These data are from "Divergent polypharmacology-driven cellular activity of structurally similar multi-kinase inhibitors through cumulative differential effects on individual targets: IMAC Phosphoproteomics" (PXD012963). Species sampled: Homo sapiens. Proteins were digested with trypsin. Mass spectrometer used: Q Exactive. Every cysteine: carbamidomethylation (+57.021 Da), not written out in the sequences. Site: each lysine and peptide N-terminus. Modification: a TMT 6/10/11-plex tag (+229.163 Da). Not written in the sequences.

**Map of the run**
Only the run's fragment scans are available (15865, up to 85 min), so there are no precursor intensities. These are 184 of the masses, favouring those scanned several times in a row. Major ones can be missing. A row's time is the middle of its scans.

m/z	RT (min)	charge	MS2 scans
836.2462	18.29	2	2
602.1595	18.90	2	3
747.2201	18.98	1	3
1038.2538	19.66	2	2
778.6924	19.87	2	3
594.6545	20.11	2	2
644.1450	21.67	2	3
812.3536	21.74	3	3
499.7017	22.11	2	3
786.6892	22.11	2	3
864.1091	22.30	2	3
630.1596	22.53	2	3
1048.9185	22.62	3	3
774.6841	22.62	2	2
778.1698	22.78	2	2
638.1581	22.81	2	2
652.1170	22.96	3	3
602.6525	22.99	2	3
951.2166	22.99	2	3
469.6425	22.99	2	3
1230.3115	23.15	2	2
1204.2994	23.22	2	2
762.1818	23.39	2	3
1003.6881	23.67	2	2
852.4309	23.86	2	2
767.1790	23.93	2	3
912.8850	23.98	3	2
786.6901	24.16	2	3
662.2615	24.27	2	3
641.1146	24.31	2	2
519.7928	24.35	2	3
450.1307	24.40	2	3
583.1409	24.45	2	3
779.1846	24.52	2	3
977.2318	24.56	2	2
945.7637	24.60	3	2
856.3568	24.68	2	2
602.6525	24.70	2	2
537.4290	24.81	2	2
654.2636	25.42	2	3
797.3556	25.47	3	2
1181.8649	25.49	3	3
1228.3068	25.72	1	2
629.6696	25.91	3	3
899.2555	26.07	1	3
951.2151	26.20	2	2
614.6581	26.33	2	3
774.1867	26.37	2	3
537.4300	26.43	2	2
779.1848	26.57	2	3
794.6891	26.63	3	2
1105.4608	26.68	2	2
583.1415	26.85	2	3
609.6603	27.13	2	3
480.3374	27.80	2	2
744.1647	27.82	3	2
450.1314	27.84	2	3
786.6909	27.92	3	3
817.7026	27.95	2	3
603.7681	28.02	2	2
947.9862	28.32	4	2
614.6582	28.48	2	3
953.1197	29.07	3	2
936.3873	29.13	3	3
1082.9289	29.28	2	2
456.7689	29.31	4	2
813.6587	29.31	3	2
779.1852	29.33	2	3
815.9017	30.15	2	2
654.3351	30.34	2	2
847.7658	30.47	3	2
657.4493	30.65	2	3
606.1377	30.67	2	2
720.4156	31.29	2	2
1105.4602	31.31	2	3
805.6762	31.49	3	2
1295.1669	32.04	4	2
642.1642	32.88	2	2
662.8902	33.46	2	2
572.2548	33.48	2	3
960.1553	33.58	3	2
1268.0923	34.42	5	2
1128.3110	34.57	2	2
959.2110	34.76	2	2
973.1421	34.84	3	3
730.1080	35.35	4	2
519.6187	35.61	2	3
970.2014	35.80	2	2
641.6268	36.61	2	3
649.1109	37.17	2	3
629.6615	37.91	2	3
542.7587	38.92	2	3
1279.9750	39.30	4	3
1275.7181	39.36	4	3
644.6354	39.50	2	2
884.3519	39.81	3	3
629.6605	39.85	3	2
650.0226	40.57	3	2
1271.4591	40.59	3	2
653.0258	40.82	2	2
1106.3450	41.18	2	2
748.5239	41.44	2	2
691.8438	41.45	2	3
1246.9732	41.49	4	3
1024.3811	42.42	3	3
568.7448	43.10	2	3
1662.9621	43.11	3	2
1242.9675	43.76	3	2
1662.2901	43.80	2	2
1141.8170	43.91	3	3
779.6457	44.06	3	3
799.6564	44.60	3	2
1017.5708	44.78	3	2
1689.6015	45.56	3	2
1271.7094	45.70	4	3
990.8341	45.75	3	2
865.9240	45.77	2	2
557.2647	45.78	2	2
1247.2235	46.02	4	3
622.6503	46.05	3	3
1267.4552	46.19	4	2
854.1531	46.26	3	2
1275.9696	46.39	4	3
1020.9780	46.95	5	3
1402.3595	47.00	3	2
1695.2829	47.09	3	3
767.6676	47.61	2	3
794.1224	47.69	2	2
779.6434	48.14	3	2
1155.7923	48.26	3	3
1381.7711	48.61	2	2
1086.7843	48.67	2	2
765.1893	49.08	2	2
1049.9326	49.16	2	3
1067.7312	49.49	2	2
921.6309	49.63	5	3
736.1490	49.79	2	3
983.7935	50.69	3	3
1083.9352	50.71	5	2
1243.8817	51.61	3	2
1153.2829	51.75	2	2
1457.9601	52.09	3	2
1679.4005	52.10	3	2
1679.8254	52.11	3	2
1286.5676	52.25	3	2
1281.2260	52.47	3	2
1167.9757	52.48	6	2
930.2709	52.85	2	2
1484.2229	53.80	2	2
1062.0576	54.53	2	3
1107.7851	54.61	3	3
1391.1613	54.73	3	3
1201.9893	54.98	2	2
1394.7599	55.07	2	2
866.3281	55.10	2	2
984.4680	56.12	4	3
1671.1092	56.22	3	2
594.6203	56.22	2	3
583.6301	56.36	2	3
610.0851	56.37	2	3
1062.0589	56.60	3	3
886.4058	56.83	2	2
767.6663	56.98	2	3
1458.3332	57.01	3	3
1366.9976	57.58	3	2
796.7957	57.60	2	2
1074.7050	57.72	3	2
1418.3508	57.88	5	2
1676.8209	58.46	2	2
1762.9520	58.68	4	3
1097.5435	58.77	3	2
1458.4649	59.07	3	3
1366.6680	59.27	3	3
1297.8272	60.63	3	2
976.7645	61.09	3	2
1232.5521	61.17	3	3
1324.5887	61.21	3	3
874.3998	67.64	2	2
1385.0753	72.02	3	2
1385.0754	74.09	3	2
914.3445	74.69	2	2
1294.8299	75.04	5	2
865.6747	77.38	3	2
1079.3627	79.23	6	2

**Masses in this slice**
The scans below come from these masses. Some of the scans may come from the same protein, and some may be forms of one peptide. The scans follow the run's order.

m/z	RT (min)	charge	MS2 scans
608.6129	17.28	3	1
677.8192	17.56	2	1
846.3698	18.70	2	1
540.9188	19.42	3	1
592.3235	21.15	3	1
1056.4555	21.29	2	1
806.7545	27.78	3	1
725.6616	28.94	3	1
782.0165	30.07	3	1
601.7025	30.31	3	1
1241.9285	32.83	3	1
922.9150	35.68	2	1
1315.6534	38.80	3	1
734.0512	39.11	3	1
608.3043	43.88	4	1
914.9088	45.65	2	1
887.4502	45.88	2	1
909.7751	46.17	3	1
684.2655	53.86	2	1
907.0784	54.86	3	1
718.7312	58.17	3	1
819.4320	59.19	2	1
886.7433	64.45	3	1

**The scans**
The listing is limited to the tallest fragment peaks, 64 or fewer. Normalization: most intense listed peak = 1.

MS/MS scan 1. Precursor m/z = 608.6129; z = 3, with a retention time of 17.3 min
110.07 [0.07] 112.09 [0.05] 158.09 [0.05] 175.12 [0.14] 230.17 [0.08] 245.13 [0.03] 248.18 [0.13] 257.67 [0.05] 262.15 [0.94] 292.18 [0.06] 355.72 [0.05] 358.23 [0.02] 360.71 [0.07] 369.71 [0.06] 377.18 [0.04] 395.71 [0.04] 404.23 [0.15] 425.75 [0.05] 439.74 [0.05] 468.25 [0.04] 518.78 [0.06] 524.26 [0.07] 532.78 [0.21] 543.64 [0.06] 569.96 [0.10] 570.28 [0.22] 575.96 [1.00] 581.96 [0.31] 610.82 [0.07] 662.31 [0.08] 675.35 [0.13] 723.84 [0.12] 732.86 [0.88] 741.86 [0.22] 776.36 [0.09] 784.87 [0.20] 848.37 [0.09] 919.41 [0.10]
Candidate sequences: {"QRS(+79.97)HSAGEVGEDSR": "more likely than not, 65%", "QRSHS(+79.97)AGEVGEDSR": "less likely, 35%"}
Same sequence; the site is what is uncertain.
Annotation (top candidate): prec-H3PO4+++ at 575.96 | y2+ at 262.15 | b12-H3PO4++ at 732.86 | b8-H3PO4++ at 532.78 | b5-H3PO4++ at 404.23 | y1+ at 175.12 | b11-H3PO4++ at 675.35 | y9+ at 919.41 | b13-H3PO4++ at 776.36 | y8+ at 848.37 | tag ion at 230.17 | y6+ at 662.31 | immonium H at 110.07 | b4-H3PO4++ at 360.71 | b10-H3PO4++ at 610.82 | b3-H3PO4++ at 292.18 | immonium R-NH3 at 112.09 | b6-H3PO4++ at 439.74 | b2++ at 257.67 | y1-NH3+ at 158.09 | y3+ at 377.18 | b7-H3PO4++ at 468.25 | y2-NH3+ at 245.13 | b1+ at 358.23

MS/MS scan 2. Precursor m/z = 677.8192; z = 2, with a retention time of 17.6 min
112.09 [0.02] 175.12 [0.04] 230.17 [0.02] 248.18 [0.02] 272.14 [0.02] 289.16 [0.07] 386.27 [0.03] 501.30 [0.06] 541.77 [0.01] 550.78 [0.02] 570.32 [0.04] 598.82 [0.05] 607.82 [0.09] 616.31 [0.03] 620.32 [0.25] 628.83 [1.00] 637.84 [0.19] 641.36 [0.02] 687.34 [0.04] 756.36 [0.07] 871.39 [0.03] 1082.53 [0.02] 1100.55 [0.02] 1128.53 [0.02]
Candidate sequences: {"RDS(+79.97)APTENR": "almost certain, 99%"}
Annotation: prec-H3PO4++ at 628.83 | y2+ at 289.16 | y7-H3PO4+ at 756.36 | b2+ at 501.30 | y1+ at 175.12 | y6+ at 687.34 | b3-H3PO4+ at 570.32 | y8-H3PO4+ at 871.39 | y5+ at 616.31 | b1+ at 386.27 | b4-H3PO4+ at 641.36 | tag ion at 230.17 | immonium R-NH3 at 112.09 | y2-NH3+ at 272.14

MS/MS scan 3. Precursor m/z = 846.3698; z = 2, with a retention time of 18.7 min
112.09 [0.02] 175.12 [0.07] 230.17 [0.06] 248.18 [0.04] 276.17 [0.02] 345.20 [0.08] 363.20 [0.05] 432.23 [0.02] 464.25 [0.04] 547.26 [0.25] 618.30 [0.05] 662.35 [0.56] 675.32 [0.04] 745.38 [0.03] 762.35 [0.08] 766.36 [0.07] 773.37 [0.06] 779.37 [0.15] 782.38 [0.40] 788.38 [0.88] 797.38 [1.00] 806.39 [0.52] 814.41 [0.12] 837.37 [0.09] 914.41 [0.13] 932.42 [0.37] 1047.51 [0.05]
Candidate sequences: {"DSDAGSST(+79.97)PTTSTR": "highly likely, 90%", "DSDAGSS(+79.97)TPTTSTR": "less likely, 10%"}
Same sequence; the site is what is uncertain.
Annotation (top candidate): prec-H3PO4++ at 797.38 | y6+ at 662.35 | b8-H3PO4+ at 932.42 | b3+ at 547.26 | prec-H2O++ at 837.37 | b1+ at 345.20 | b6+ at 762.35 | y1+ at 175.12 | tag ion at 230.17 | y11-H3PO4+ at 1047.51 | b4+ at 618.30 | y3+ at 363.20 | y4+ at 464.25 | b5+ at 675.32 | y7-H3PO4+ at 745.38 | y2+ at 276.17 | b2+ at 432.23 | immonium R-NH3 at 112.09

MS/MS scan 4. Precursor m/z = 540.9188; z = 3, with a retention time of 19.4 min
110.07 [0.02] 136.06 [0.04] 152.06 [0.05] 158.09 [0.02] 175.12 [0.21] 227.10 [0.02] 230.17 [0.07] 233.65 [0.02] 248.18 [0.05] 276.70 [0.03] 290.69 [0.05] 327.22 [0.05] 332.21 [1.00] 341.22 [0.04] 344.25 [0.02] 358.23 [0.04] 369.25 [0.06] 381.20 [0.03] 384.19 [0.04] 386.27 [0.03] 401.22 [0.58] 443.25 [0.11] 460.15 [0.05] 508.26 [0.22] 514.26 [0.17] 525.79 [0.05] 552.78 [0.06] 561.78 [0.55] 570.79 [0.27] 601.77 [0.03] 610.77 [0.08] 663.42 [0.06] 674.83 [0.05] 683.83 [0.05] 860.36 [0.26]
Candidate sequences: {"RPPT(+79.97)PCSDPER": "almost certain, 99%"}
Annotation: b4-H3PO4++ at 332.21 | y3+ at 401.22 | b8-H3PO4++ at 561.78 | y7+ at 860.36 | prec-H3PO4+++ at 508.26 | y1+ at 175.12 | b8++ at 610.77 | tag ion at 230.17 | b4-H3PO4+ at 663.42 | b10-H3PO4++ at 674.83 | b3++ at 290.69 | PCSD internal at 460.15 | y3-NH3+ at 384.19 | b1+ at 386.27 | b8-H2O++ at 601.77 | b4++ at 381.20 | y1-NH3+ at 158.09 | PE internal at 227.10 | b2-NH3++ at 233.65

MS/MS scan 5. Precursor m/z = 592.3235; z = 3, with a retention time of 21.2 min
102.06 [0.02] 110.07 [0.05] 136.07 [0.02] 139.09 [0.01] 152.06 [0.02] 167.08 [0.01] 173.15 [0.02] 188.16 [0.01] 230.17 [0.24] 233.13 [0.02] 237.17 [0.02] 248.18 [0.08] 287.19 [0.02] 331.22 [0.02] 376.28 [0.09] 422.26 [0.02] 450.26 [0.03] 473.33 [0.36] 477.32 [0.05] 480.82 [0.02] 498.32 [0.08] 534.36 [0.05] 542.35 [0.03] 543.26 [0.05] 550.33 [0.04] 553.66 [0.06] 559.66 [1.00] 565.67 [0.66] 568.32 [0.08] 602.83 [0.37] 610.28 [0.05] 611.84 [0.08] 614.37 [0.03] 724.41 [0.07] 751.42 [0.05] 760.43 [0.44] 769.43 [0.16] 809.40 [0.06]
Candidate sequences: {"GYCPAKS(+79.97)PK": "almost certain, 99%"}
Annotation: prec-H3PO4+++ at 559.66 | b7-H3PO4++ at 602.83 | y2+ at 473.33 | tag ion at 230.17 | y1+ at 376.28 | b6++ at 568.32 | b3+ at 610.28 | y6-H3PO4++ at 534.36 | y3-H3PO4+ at 542.35 | y7-H3PO4++ at 614.37 | b2+ at 450.26 | immonium Y at 136.07 | b1+ at 287.19 | a2+ at 422.26 | y2++ at 237.17

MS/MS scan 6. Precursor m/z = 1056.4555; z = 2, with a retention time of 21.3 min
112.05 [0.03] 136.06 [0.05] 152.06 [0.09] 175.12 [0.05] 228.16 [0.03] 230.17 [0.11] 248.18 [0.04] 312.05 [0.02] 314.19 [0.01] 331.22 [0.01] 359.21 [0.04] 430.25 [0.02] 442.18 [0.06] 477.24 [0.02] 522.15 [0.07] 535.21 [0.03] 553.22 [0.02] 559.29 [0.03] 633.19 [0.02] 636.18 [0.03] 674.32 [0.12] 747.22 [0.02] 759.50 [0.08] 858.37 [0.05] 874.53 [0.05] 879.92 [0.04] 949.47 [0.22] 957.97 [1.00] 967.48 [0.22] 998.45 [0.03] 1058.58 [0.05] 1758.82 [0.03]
Candidate sequences: {"EAEDS(+79.97)DS(+79.97)DDNIKR": "almost certain, 99%"}
Annotation: b4+ at 674.32 | tag ion at 230.17 | y4+ at 759.50 | b6-H3PO4+ at 858.37 | y7-H3PO4+ at 1058.58 | y5+ at 874.53 | y1+ at 175.12 | b1+ at 359.21 | b3+ at 559.29 | b2+ at 430.25 | a1+ at 331.22

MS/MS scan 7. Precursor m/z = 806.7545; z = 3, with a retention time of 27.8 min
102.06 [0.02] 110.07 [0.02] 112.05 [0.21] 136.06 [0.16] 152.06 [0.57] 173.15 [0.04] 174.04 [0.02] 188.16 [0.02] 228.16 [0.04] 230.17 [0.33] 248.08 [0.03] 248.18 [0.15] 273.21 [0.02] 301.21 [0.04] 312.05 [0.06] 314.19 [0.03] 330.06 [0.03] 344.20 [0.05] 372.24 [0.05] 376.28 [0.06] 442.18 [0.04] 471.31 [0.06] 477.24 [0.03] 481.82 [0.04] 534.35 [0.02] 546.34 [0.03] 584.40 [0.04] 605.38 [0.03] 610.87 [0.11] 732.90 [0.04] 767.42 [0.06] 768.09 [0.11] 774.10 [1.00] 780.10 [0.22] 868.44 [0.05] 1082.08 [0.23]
Candidate sequences: {"AAVLSDS(+79.97)EDEEKASAK picked at isotope +1": "highly likely, 85%", "AAVLS(+79.97)DSEDEEKASAK picked at isotope +1": "less likely, 15%"}
Same sequence; the site is what is uncertain.
Annotation (top candidate): tag ion at 230.17 | y7++ at 610.87 | y10-H3PO4++ at 767.42 | b3+ at 471.31 | y1+ at 376.28 | y12-H3PO4++ at 868.44 | b2+ at 372.24 | y9++ at 732.90 | y5++ at 481.82 | b1+ at 301.21 | b4+ at 584.40 | y6++ at 546.34 | y4+ at 605.38 | y3+ at 534.35 | immonium E at 102.06 | a1+ at 273.21

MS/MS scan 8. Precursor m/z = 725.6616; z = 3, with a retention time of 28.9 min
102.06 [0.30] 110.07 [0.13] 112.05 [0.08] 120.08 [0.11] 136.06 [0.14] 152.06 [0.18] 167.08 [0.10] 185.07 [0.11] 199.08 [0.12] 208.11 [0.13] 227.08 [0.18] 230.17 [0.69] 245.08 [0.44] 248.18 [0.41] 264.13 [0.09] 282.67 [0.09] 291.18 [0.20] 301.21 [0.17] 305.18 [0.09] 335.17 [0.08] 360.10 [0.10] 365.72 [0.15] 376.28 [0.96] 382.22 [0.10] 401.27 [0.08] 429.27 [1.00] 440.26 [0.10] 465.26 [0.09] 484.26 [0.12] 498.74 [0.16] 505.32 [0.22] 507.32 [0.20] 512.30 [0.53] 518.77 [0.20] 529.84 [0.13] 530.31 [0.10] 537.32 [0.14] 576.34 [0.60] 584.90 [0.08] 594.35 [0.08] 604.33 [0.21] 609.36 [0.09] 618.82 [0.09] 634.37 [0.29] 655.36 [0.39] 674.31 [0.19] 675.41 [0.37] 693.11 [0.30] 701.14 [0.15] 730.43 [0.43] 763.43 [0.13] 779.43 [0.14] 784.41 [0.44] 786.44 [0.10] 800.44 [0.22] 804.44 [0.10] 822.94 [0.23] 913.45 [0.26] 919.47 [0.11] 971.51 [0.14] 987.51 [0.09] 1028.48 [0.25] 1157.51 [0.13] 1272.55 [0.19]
Candidate sequences: {"AQPEEEDEDEVS(+79.97)MK picked at isotope +1": "almost certain, 99%"}
Annotation: b2+ at 429.27 | y1+ at 376.28 | tag ion at 230.17 | y3-H3PO4+ at 576.34 | b5+ at 784.41 | b4+ at 655.36 | y4-H3PO4+ at 675.41 | immonium E at 102.06 | b6+ at 913.45 | b7+ at 1028.48 | y2+ at 507.32 | b9+ at 1272.55 | y3+ at 674.31 | b1+ at 301.21 | b8+ at 1157.51 | DED internal at 360.10 | a2+ at 401.27

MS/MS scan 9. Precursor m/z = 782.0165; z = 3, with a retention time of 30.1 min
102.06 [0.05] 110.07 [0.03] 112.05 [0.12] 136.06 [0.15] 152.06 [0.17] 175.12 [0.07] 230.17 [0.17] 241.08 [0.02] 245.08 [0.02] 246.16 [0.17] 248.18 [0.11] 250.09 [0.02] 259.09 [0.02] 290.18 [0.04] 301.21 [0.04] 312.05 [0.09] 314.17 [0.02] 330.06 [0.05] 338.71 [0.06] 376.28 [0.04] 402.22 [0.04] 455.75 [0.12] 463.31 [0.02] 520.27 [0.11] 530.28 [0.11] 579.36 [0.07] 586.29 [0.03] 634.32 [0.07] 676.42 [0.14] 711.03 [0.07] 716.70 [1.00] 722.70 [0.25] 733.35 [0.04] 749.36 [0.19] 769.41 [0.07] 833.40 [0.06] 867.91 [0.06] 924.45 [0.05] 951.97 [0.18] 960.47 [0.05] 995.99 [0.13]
Candidate sequences: {"ALS(+79.97)AES(+79.97)EVEEPARGPGEAR": "almost certain, 99%"}
Annotation: prec-H3PO4+++ at 749.36 | y2+ at 246.16 | tag ion at 230.17 | y9++ at 455.75 | y10++ at 520.27 | y1+ at 175.12 | y12++ at 634.32 | y16-H3PO4++ at 833.40 | immonium E at 102.06 | b1+ at 301.21 | y14-H3PO4++ at 733.35 | y6+ at 586.29

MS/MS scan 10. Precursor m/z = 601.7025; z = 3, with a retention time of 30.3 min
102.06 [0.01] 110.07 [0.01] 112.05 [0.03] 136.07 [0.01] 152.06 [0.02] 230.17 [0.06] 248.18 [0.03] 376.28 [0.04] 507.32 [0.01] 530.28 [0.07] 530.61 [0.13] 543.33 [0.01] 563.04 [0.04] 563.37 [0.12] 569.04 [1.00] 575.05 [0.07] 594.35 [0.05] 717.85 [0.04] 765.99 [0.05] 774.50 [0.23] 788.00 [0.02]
Candidate sequences: unidentified

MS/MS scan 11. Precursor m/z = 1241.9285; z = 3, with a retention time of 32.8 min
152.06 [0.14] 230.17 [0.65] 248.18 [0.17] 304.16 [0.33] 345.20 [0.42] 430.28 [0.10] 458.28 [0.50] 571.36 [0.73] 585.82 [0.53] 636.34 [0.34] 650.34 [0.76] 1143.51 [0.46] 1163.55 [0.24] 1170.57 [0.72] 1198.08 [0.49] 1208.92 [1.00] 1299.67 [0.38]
Candidate sequences: {"DLLPSGSRDEPPPASQSTSQDCSQALKQS(+79.97)P picked at isotope +2": "about even, 40%", "DLLPSGSRDEPPPASQSTSQDCS(+79.97)QALKQSP picked at isotope +2": "less likely, 5%"}
Same sequence; the site is what is uncertain.
Annotation (top candidate): b10++ at 650.34 | b3+ at 571.36 | tag ion at 230.17 | b9++ at 585.82 | b2+ at 458.28 | b21++ at 1198.08 | b1+ at 345.20 | b10+ at 1299.67 | a2+ at 430.28

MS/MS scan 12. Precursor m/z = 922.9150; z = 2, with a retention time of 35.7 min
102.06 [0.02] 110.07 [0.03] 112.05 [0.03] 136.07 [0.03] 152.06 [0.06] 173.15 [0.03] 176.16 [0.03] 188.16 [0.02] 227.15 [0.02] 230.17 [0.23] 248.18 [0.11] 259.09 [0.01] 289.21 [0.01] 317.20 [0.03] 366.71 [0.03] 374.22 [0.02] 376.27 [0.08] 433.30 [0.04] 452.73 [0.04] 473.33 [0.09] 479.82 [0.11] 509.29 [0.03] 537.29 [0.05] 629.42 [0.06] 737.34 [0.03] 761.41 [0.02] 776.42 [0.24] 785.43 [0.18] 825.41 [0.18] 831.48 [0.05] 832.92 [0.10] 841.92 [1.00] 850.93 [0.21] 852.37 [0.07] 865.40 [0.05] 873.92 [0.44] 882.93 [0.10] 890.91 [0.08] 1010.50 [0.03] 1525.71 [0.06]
Candidate sequences: {"SGYMS(+79.97)DSDLM(+15.99)GK": "almost certain, 98%"}
Annotation: prec-H3PO4++ at 873.92 | tag ion at 230.17 | y1+ at 376.27 | prec-CH4SO++ at 890.91 | b6-H3PO4+ at 852.37 | y4-CH4SO+ at 629.42 | y6-CH4SO+ at 831.48 | b3+ at 537.29 | y2+ at 433.30 | a3+ at 509.29 | b5-H3PO4+ at 737.34 | b1+ at 317.20 | y7+ at 1010.50 | b2+ at 374.22 | a1+ at 289.21

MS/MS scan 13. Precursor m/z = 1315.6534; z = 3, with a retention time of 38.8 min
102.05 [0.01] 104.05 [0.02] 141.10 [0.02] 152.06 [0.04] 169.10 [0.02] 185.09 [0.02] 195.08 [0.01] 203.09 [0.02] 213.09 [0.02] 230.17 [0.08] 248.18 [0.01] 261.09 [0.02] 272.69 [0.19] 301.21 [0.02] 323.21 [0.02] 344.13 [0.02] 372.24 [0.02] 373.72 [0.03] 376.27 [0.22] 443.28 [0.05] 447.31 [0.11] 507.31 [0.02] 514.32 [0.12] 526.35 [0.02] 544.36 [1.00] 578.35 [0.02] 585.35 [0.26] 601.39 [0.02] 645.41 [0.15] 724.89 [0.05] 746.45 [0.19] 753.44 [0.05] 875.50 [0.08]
Candidate sequences: {"EDEENQEDFDELPLLTFTDGEDMKTPAK picked at isotope +1": "about even, 55%"}
Annotation: y3+ at 544.36 | y1+ at 376.27 | y3++ at 272.69 | y4+ at 645.41 | y2+ at 447.31 | tag ion at 230.17 | y4++ at 323.21 | PA internal at 169.10 | PA-CO internal at 141.10 | immonium M at 104.05 | y3-H2O+ at 526.35 | immonium E at 102.05

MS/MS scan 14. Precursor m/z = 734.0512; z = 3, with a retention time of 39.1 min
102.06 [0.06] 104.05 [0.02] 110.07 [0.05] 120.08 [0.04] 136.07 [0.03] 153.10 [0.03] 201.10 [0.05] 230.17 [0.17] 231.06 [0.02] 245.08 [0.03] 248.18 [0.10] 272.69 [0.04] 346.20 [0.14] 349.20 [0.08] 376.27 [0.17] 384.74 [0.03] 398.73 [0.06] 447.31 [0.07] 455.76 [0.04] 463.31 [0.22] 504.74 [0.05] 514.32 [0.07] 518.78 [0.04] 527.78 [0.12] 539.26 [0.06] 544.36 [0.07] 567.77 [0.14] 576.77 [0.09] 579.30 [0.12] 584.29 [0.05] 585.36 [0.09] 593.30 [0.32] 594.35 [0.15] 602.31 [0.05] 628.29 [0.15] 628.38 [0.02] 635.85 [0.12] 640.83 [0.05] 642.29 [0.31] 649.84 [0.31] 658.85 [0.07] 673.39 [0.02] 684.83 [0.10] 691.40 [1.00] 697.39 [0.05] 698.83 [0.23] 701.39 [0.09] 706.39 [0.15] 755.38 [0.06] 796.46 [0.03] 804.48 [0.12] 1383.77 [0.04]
Candidate sequences: {"RQNS(+79.97)VNSGMLLPMSK": "almost certain, 99%"}
Annotation: y4+ at 691.40 | b9-H3PO4++ at 593.30 | b9++ at 642.29 | b10-H3PO4++ at 649.84 | b10++ at 698.83 | y2+ at 463.31 | y1+ at 376.27 | tag ion at 230.17 | b11-H3PO4++ at 706.39 | y3+ at 594.35 | y4++ at 346.20 | b8-H2O++ at 567.77 | b8-H3PO4++ at 527.78 | y5+ at 804.48 | prec-H3PO4+++ at 701.39 | b8++ at 576.77 | b4-H3PO4++ at 349.20 | b5-H3PO4++ at 398.73 | b11++ at 755.38 | b7-H2O++ at 539.26 | b6++ at 504.74 | b4-H3PO4+ at 697.39 | b6-H3PO4++ at 455.76 | b5-H3PO4+ at 796.46 | y4-H2O+ at 673.39 | immonium M at 104.05

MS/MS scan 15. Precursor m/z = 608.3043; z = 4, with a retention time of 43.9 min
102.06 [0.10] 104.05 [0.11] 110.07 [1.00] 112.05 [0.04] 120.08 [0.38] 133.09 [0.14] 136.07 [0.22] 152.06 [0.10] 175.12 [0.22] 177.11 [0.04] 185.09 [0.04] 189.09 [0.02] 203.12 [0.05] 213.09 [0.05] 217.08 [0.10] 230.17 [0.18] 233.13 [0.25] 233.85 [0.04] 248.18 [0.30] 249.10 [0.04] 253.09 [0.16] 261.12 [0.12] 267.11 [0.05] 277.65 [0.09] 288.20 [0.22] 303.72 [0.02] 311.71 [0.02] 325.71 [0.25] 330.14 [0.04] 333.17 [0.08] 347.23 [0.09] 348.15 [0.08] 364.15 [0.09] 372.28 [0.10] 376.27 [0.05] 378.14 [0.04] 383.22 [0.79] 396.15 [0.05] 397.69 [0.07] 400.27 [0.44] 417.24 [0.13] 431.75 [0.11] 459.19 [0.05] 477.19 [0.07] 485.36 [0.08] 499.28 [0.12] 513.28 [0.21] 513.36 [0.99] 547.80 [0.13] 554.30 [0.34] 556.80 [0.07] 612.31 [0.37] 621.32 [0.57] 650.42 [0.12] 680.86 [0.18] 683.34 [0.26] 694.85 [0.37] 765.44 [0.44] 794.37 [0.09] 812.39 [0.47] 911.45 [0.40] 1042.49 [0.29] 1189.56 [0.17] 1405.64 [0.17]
Candidate sequences: {"GIIHDPYSEFMVEEHELR": "almost certain, 99%"}
Annotation: immonium H at 110.07 | b3+ at 513.36 | b5++ at 383.22 | b9++ at 621.32 | y6+ at 812.39 | b2+ at 400.27 | b5+ at 765.44 | y7+ at 911.45 | immonium F at 120.08 | b10++ at 694.85 | b9-H2O++ at 612.31 | y4+ at 554.30 | y8+ at 1042.49 | y5+ at 683.34 | PY-CO internal at 233.13 | b4++ at 325.71 | y2+ at 288.20 | y1+ at 175.12 | b7++ at 513.28 | tag ion at 230.17 | y11+ at 1405.64 | y9+ at 1189.56 | HD internal at 253.09 | y3+ at 417.24 | b8-H2O++ at 547.80 | b4+ at 650.42 | PY internal at 261.12 | immonium M at 104.05 | b6++ at 431.75 | immonium E at 102.06 | SE internal at 217.08 | a2+ at 372.28 | y6-H2O+ at 794.37 | SEF internal at 364.15 | y4++ at 277.65 | a3+ at 485.36 | PYS internal at 348.15 | y5-H2O++ at 333.17 | PYSE internal at 477.19 | b8++ at 556.80 | y6-H2O++ at 397.69 | DP internal at 213.09 | EEH internal at 396.15 | EH internal at 267.11 | EEH-H2O internal at 378.14 | PYS-H2O internal at 330.14 | DP-CO internal at 185.09 | EH-H2O internal at 249.10 | SE-CO internal at 189.09

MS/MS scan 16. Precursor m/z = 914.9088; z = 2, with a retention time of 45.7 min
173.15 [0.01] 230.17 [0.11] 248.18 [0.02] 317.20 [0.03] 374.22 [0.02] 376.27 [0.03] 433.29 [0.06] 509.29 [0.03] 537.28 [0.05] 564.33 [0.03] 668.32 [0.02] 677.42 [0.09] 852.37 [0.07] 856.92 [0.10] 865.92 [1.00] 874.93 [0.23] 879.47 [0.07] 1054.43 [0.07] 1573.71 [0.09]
Compared with scan 12, the neutral mass is about 16.01 Da lighter. Shared peaks include that scan's b1+, b2+, b3+, y1+ and y2+.
Candidate sequences: {"SGYMS(+79.97)DSDLMGK": "highly likely, 90%"}
Annotation: prec-H3PO4++ at 865.92 | tag ion at 230.17 | y4+ at 677.42 | y6+ at 879.47 | b8-H3PO4+ at 1054.43 | b6-H3PO4+ at 852.37 | y2+ at 433.29 | b3+ at 537.28 | y3+ at 564.33 | a3+ at 509.29 | y1+ at 376.27 | b1+ at 317.20 | b4+ at 668.32 | b2+ at 374.22

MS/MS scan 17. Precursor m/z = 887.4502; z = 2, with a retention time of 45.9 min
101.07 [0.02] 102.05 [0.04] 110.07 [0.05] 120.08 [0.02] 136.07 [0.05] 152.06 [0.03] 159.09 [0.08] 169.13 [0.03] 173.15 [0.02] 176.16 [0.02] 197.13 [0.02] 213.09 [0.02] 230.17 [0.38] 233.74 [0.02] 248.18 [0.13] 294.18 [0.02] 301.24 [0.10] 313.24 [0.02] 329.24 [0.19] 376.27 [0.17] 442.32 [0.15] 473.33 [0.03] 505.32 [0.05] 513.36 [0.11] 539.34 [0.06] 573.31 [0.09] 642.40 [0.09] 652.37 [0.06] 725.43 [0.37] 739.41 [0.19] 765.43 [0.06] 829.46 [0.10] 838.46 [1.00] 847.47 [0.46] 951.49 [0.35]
Candidate sequences: {"VLAET(+79.97)PDSFEK": "highly likely, 90%"}
Annotation: prec-H3PO4++ at 838.46 | tag ion at 230.17 | b5-H3PO4+ at 725.43 | y6+ at 951.49 | b1+ at 329.24 | y4+ at 739.41 | y1+ at 376.27 | b2+ at 442.32 | b3+ at 513.36 | a1+ at 301.24 | b4+ at 642.40 | y2+ at 505.32 | immonium E at 102.05 | PD internal at 213.09 | immonium F at 120.08

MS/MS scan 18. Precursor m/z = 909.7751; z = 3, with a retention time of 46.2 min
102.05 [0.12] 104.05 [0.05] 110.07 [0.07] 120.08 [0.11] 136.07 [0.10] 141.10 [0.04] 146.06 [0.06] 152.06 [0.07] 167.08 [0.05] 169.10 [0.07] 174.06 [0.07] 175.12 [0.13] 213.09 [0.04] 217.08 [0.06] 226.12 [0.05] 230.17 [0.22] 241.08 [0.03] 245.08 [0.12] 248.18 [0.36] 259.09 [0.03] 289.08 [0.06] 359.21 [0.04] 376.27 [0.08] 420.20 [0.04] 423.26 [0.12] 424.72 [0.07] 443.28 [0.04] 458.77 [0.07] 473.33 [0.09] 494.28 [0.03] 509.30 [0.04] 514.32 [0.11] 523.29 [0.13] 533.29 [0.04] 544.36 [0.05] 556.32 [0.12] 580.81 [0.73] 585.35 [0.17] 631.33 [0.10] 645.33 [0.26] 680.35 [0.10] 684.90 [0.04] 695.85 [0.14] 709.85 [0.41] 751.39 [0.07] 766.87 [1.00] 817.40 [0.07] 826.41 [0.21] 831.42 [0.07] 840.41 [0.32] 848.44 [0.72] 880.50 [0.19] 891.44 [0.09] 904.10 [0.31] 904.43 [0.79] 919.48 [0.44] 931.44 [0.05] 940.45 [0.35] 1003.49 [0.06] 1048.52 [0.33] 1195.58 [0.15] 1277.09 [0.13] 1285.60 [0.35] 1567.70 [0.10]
Candidate sequences: {"EKEAEDEENFEAPAFLNMR": "highly likely, 90%"}
Annotation: b9++ at 766.87 | b6++ at 580.81 | y7+ at 848.44 | y8+ at 919.48 | b8++ at 709.85 | b12++ at 940.45 | y9+ at 1048.52 | b10++ at 840.41 | prec-NH3+++ at 904.10 | b7++ at 645.33 | tag ion at 230.17 | y10+ at 1195.58 | b18++ at 1277.09 | y1+ at 175.12 | b5++ at 523.29 | immonium E at 102.05 | ED internal at 245.08 | b3++ at 423.26 | immonium F at 120.08 | y13+ at 1567.70 | y5+ at 680.35 | AP internal at 169.10 | y7++ at 424.72 | y7-NH3+ at 831.42 | y6+ at 751.39 | b4++ at 458.77 | ED-CO internal at 217.08 | immonium M at 104.05 | b12-H2O++ at 931.44 | y4+ at 533.29 | y3+ at 420.20 | b1+ at 359.21 | AP-CO internal at 141.10 | EE-H2O internal at 241.08 | EE internal at 259.09

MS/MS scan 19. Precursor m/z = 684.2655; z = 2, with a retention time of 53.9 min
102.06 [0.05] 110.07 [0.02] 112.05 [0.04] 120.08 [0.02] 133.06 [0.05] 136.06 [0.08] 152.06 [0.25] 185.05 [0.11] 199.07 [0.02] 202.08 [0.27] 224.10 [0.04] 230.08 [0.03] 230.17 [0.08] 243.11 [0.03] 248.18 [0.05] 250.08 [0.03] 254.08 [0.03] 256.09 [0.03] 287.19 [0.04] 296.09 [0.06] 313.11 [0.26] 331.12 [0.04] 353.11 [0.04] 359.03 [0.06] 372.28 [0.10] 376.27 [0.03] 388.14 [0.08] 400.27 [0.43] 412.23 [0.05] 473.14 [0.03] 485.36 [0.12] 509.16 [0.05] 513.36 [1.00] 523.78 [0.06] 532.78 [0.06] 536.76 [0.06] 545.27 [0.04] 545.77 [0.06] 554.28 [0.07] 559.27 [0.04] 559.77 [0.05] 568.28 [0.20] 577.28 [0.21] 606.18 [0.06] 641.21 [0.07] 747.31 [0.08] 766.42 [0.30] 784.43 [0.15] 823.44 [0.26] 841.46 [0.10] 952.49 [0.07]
Candidate sequences: {"GIISS(+79.97)DGES(+79.97)N": "about even, 45%", "GIIS(+79.97)SDGES(+79.97)N": "about even, 40%"}
Same sequence; the site is what is uncertain.
Annotation (top candidate): b3+ at 513.36 | b2+ at 400.27 | y2-H3PO4+ at 202.08 | b6-H3PO4+ at 784.43 | a3+ at 485.36 | a2+ at 372.28 | b7-H3PO4+ at 841.46 | y4-H3PO4+ at 388.14 | tag ion at 230.17 | immonium E at 102.06 | y1+ at 133.06 | b1+ at 287.19 | y3-H3PO4+ at 331.12

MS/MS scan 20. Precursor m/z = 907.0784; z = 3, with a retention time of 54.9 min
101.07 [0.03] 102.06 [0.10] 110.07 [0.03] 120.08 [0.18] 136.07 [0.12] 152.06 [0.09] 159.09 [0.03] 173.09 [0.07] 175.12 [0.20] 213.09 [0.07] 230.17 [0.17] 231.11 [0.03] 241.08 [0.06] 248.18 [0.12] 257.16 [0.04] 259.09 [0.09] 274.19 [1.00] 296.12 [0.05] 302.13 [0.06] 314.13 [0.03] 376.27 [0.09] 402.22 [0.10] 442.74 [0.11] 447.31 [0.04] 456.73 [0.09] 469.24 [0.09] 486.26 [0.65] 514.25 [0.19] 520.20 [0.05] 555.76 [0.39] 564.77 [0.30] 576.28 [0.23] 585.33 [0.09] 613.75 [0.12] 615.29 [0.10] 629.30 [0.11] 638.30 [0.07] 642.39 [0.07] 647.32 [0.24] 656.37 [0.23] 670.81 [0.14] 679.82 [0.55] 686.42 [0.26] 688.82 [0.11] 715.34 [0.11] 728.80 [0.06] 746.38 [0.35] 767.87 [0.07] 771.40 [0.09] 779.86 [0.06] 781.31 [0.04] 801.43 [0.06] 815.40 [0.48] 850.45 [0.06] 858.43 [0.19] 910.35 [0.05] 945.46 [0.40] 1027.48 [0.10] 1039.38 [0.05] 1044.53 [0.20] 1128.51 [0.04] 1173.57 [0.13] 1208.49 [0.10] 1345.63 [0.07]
Candidate sequences: {"GSSDAVS(+79.97)PDTFTAEVSSDAVPDVR picked at isotope +1": "almost certain, 99%"}
Annotation: y2+ at 274.19 | y4+ at 486.26 | b7-H3PO4+ at 815.40 | y9+ at 945.46 | b6+ at 746.38 | b5+ at 647.32 | y6+ at 656.37 | b4+ at 576.28 | y1+ at 175.12 | y10+ at 1044.53 | y8+ at 858.43 | immonium F at 120.08 | tag ion at 230.17 | y11+ at 1173.57 | b10-H2O+ at 1208.49 | immonium E at 102.06 | b9-H3PO4+ at 1027.48 | y5+ at 585.33 | y7+ at 771.40 | y4-NH3+ at 469.24 | TA internal at 173.09 | PD internal at 213.09 | TAE internal at 302.13 | PDT-H2O internal at 296.12 | y2-NH3+ at 257.16 | PDT internal at 314.13

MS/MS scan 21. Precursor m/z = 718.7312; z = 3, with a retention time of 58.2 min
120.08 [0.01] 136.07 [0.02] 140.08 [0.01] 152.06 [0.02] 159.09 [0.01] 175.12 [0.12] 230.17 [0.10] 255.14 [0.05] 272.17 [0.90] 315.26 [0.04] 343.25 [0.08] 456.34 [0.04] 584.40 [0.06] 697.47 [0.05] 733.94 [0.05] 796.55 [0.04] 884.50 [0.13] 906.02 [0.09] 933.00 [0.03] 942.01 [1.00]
Candidate sequences: {"ILQLVATGAVRDWDDPR": "almost certain, 99%"}
Annotation: b15++ at 942.01 | y2+ at 272.17 | b14++ at 884.50 | y1+ at 175.12 | tag ion at 230.17 | b1+ at 343.25 | b3+ at 584.40 | b12++ at 733.94 | b4+ at 697.47 | y2-NH3+ at 255.14 | b2+ at 456.34 | a1+ at 315.26 | b5+ at 796.55 | b15-H2O++ at 933.00 | immonium W at 159.09

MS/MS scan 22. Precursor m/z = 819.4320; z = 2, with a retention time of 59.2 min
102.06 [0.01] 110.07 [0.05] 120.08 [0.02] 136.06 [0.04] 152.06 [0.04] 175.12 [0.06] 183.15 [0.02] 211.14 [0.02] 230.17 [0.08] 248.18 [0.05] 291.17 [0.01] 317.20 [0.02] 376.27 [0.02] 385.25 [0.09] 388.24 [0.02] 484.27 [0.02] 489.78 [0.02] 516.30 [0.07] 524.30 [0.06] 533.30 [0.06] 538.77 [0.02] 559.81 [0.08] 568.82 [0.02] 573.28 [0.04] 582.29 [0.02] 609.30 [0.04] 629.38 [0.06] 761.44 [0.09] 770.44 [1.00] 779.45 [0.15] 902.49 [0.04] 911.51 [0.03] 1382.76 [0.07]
Candidate sequences: {"SAQIWSLAS(+79.97)PLR": "almost certain, 98%"}
Annotation: prec-H3PO4++ at 770.44 | y3+ at 385.25 | tag ion at 230.17 | b3+ at 516.30 | y1+ at 175.12 | b4+ at 629.38 | b6+ at 902.49 | y8-H3PO4+ at 911.51 | b1+ at 317.20 | b2+ at 388.24 | PL-CO internal at 183.15 | PL internal at 211.14

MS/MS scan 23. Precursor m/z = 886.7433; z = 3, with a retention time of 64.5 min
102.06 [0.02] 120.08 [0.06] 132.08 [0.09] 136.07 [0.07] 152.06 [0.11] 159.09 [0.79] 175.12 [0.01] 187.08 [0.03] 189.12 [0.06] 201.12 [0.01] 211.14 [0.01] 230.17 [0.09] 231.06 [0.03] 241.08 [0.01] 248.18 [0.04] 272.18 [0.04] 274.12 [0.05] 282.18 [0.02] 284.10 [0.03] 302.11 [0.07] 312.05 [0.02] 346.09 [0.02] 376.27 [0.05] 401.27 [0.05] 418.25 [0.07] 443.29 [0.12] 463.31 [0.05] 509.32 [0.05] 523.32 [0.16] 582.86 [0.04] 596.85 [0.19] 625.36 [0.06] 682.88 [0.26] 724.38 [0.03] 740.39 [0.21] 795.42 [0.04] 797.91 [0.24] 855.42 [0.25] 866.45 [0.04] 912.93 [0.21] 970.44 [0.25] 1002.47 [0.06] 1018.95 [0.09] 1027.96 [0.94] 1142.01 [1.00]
Candidate sequences: {"GRPPPTPLFGDDDDDDDIDWLG picked at isotope +1": "almost certain, 99%"}
Annotation: b19++ at 1142.01 | b17++ at 1027.96 | immonium W at 159.09 | b11++ at 682.88 | b16++ at 970.44 | b14++ at 855.42 | b13++ at 797.91 | b15++ at 912.93 | b12++ at 740.39 | b9++ at 596.85 | b8++ at 523.32 | b2+ at 443.29 | tag ion at 230.17 | b17-H2O++ at 1018.95 | DW internal at 302.11 | b6++ at 418.25 | immonium F at 120.08 | b10++ at 625.36 | y2+ at 189.12 | DW-CO internal at 274.12 | DD internal at 231.06 | DDD internal at 346.09 | PL internal at 211.14

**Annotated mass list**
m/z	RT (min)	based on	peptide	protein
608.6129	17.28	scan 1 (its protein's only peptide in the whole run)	QRS(+79.97)HSAGEVGEDSR (site uncertain)	HECW2 (rests on one peptide)
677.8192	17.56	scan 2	RDS(+79.97)APTENR	ARHGEF18
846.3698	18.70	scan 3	DSDAGSST(+79.97)PTTSTR (site uncertain)	SMARCA4
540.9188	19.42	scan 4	RPPT(+79.97)PCSDPER	HIRIP3
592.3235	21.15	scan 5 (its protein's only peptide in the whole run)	GYCPAKS(+79.97)PK	AFF1 (rests on one peptide)
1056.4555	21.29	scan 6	EAEDS(+79.97)DS(+79.97)DDNIKR	IWS1
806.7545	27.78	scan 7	AAVLSDS(+79.97)EDEEKASAK picked at isotope +1 (site uncertain)	IWS1
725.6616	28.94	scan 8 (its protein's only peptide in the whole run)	AQPEEEDEDEVS(+79.97)MK picked at isotope +1	FKBP15 (rests on one peptide)
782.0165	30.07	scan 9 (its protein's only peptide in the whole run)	ALS(+79.97)AES(+79.97)EVEEPARGPGEAR	ZNF513 (rests on one peptide)
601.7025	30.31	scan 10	unlabelled	-
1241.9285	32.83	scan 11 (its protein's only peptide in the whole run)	DLLPSGSRDEPPPASQSTSQDCSQALKQS(+79.97)P picked at isotope +2 (only a guess)	MIA3, if the peptide is right (rests on one peptide)
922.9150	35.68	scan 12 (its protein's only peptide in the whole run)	SGYMS(+79.97)DSDLM(+15.99)GK	NAV1 (rests on one peptide)
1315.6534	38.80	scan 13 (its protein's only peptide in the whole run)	EDEENQEDFDELPLLTFTDGEDMKTPAK picked at isotope +1 (uncertain)	MIA3, if the peptide is right (rests on one peptide)
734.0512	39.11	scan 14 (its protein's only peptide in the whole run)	RQNS(+79.97)VNSGMLLPMSK	PHLPP2 (rests on one peptide)
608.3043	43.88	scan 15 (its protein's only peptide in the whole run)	GIIHDPYSEFMVEEHELR	TUBGCP2 (rests on one peptide)
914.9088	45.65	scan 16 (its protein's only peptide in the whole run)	SGYMS(+79.97)DSDLMGK	NAV1 (rests on one peptide)
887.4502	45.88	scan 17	VLAET(+79.97)PDSFEK	NUP88
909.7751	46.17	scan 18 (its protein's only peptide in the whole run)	EKEAEDEENFEAPAFLNMR	CDCA2 (rests on one peptide)
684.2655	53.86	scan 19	GIISS(+79.97)DGES(+79.97)N (site uncertain)	HIRIP3
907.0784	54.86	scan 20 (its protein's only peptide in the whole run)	GSSDAVS(+79.97)PDTFTAEVSSDAVPDVR picked at isotope +1	CDCA2 (rests on one peptide)
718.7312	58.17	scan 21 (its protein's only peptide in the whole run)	ILQLVATGAVRDWDDPR	QARS1 (rests on one peptide)
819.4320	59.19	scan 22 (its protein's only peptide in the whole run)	SAQIWSLAS(+79.97)PLR	ZNF445 (rests on one peptide)
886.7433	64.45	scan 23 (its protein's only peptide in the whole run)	GRPPPTPLFGDDDDDDDIDWLG picked at isotope +1	FKBP15 (rests on one peptide)

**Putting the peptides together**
- Scans 4 and 19: 2 peptides of HIRA-interacting protein 3 (HIRIP3, Q9BW71). These scans cover residues 81-91 and 547-556 of its 556 residues.
- Scans 6 and 7: 2 peptides of Protein IWS1 homolog (IWS1, Q96ST2). These scans cover residues 394-409 and 507-519 of its 819 residues.
- Scans 8 and 23: 2 peptides of FK506-binding protein 15 (FKBP15, Q5T1M5). These scans cover residues 1184-1219 of its 1219 residues.
- Scans 18 and 20: 2 peptides of Cell division cycle-associated protein 2 (CDCA2, Q69YH5). These scans cover residues 285-308 and 370-388 of its 1023 residues.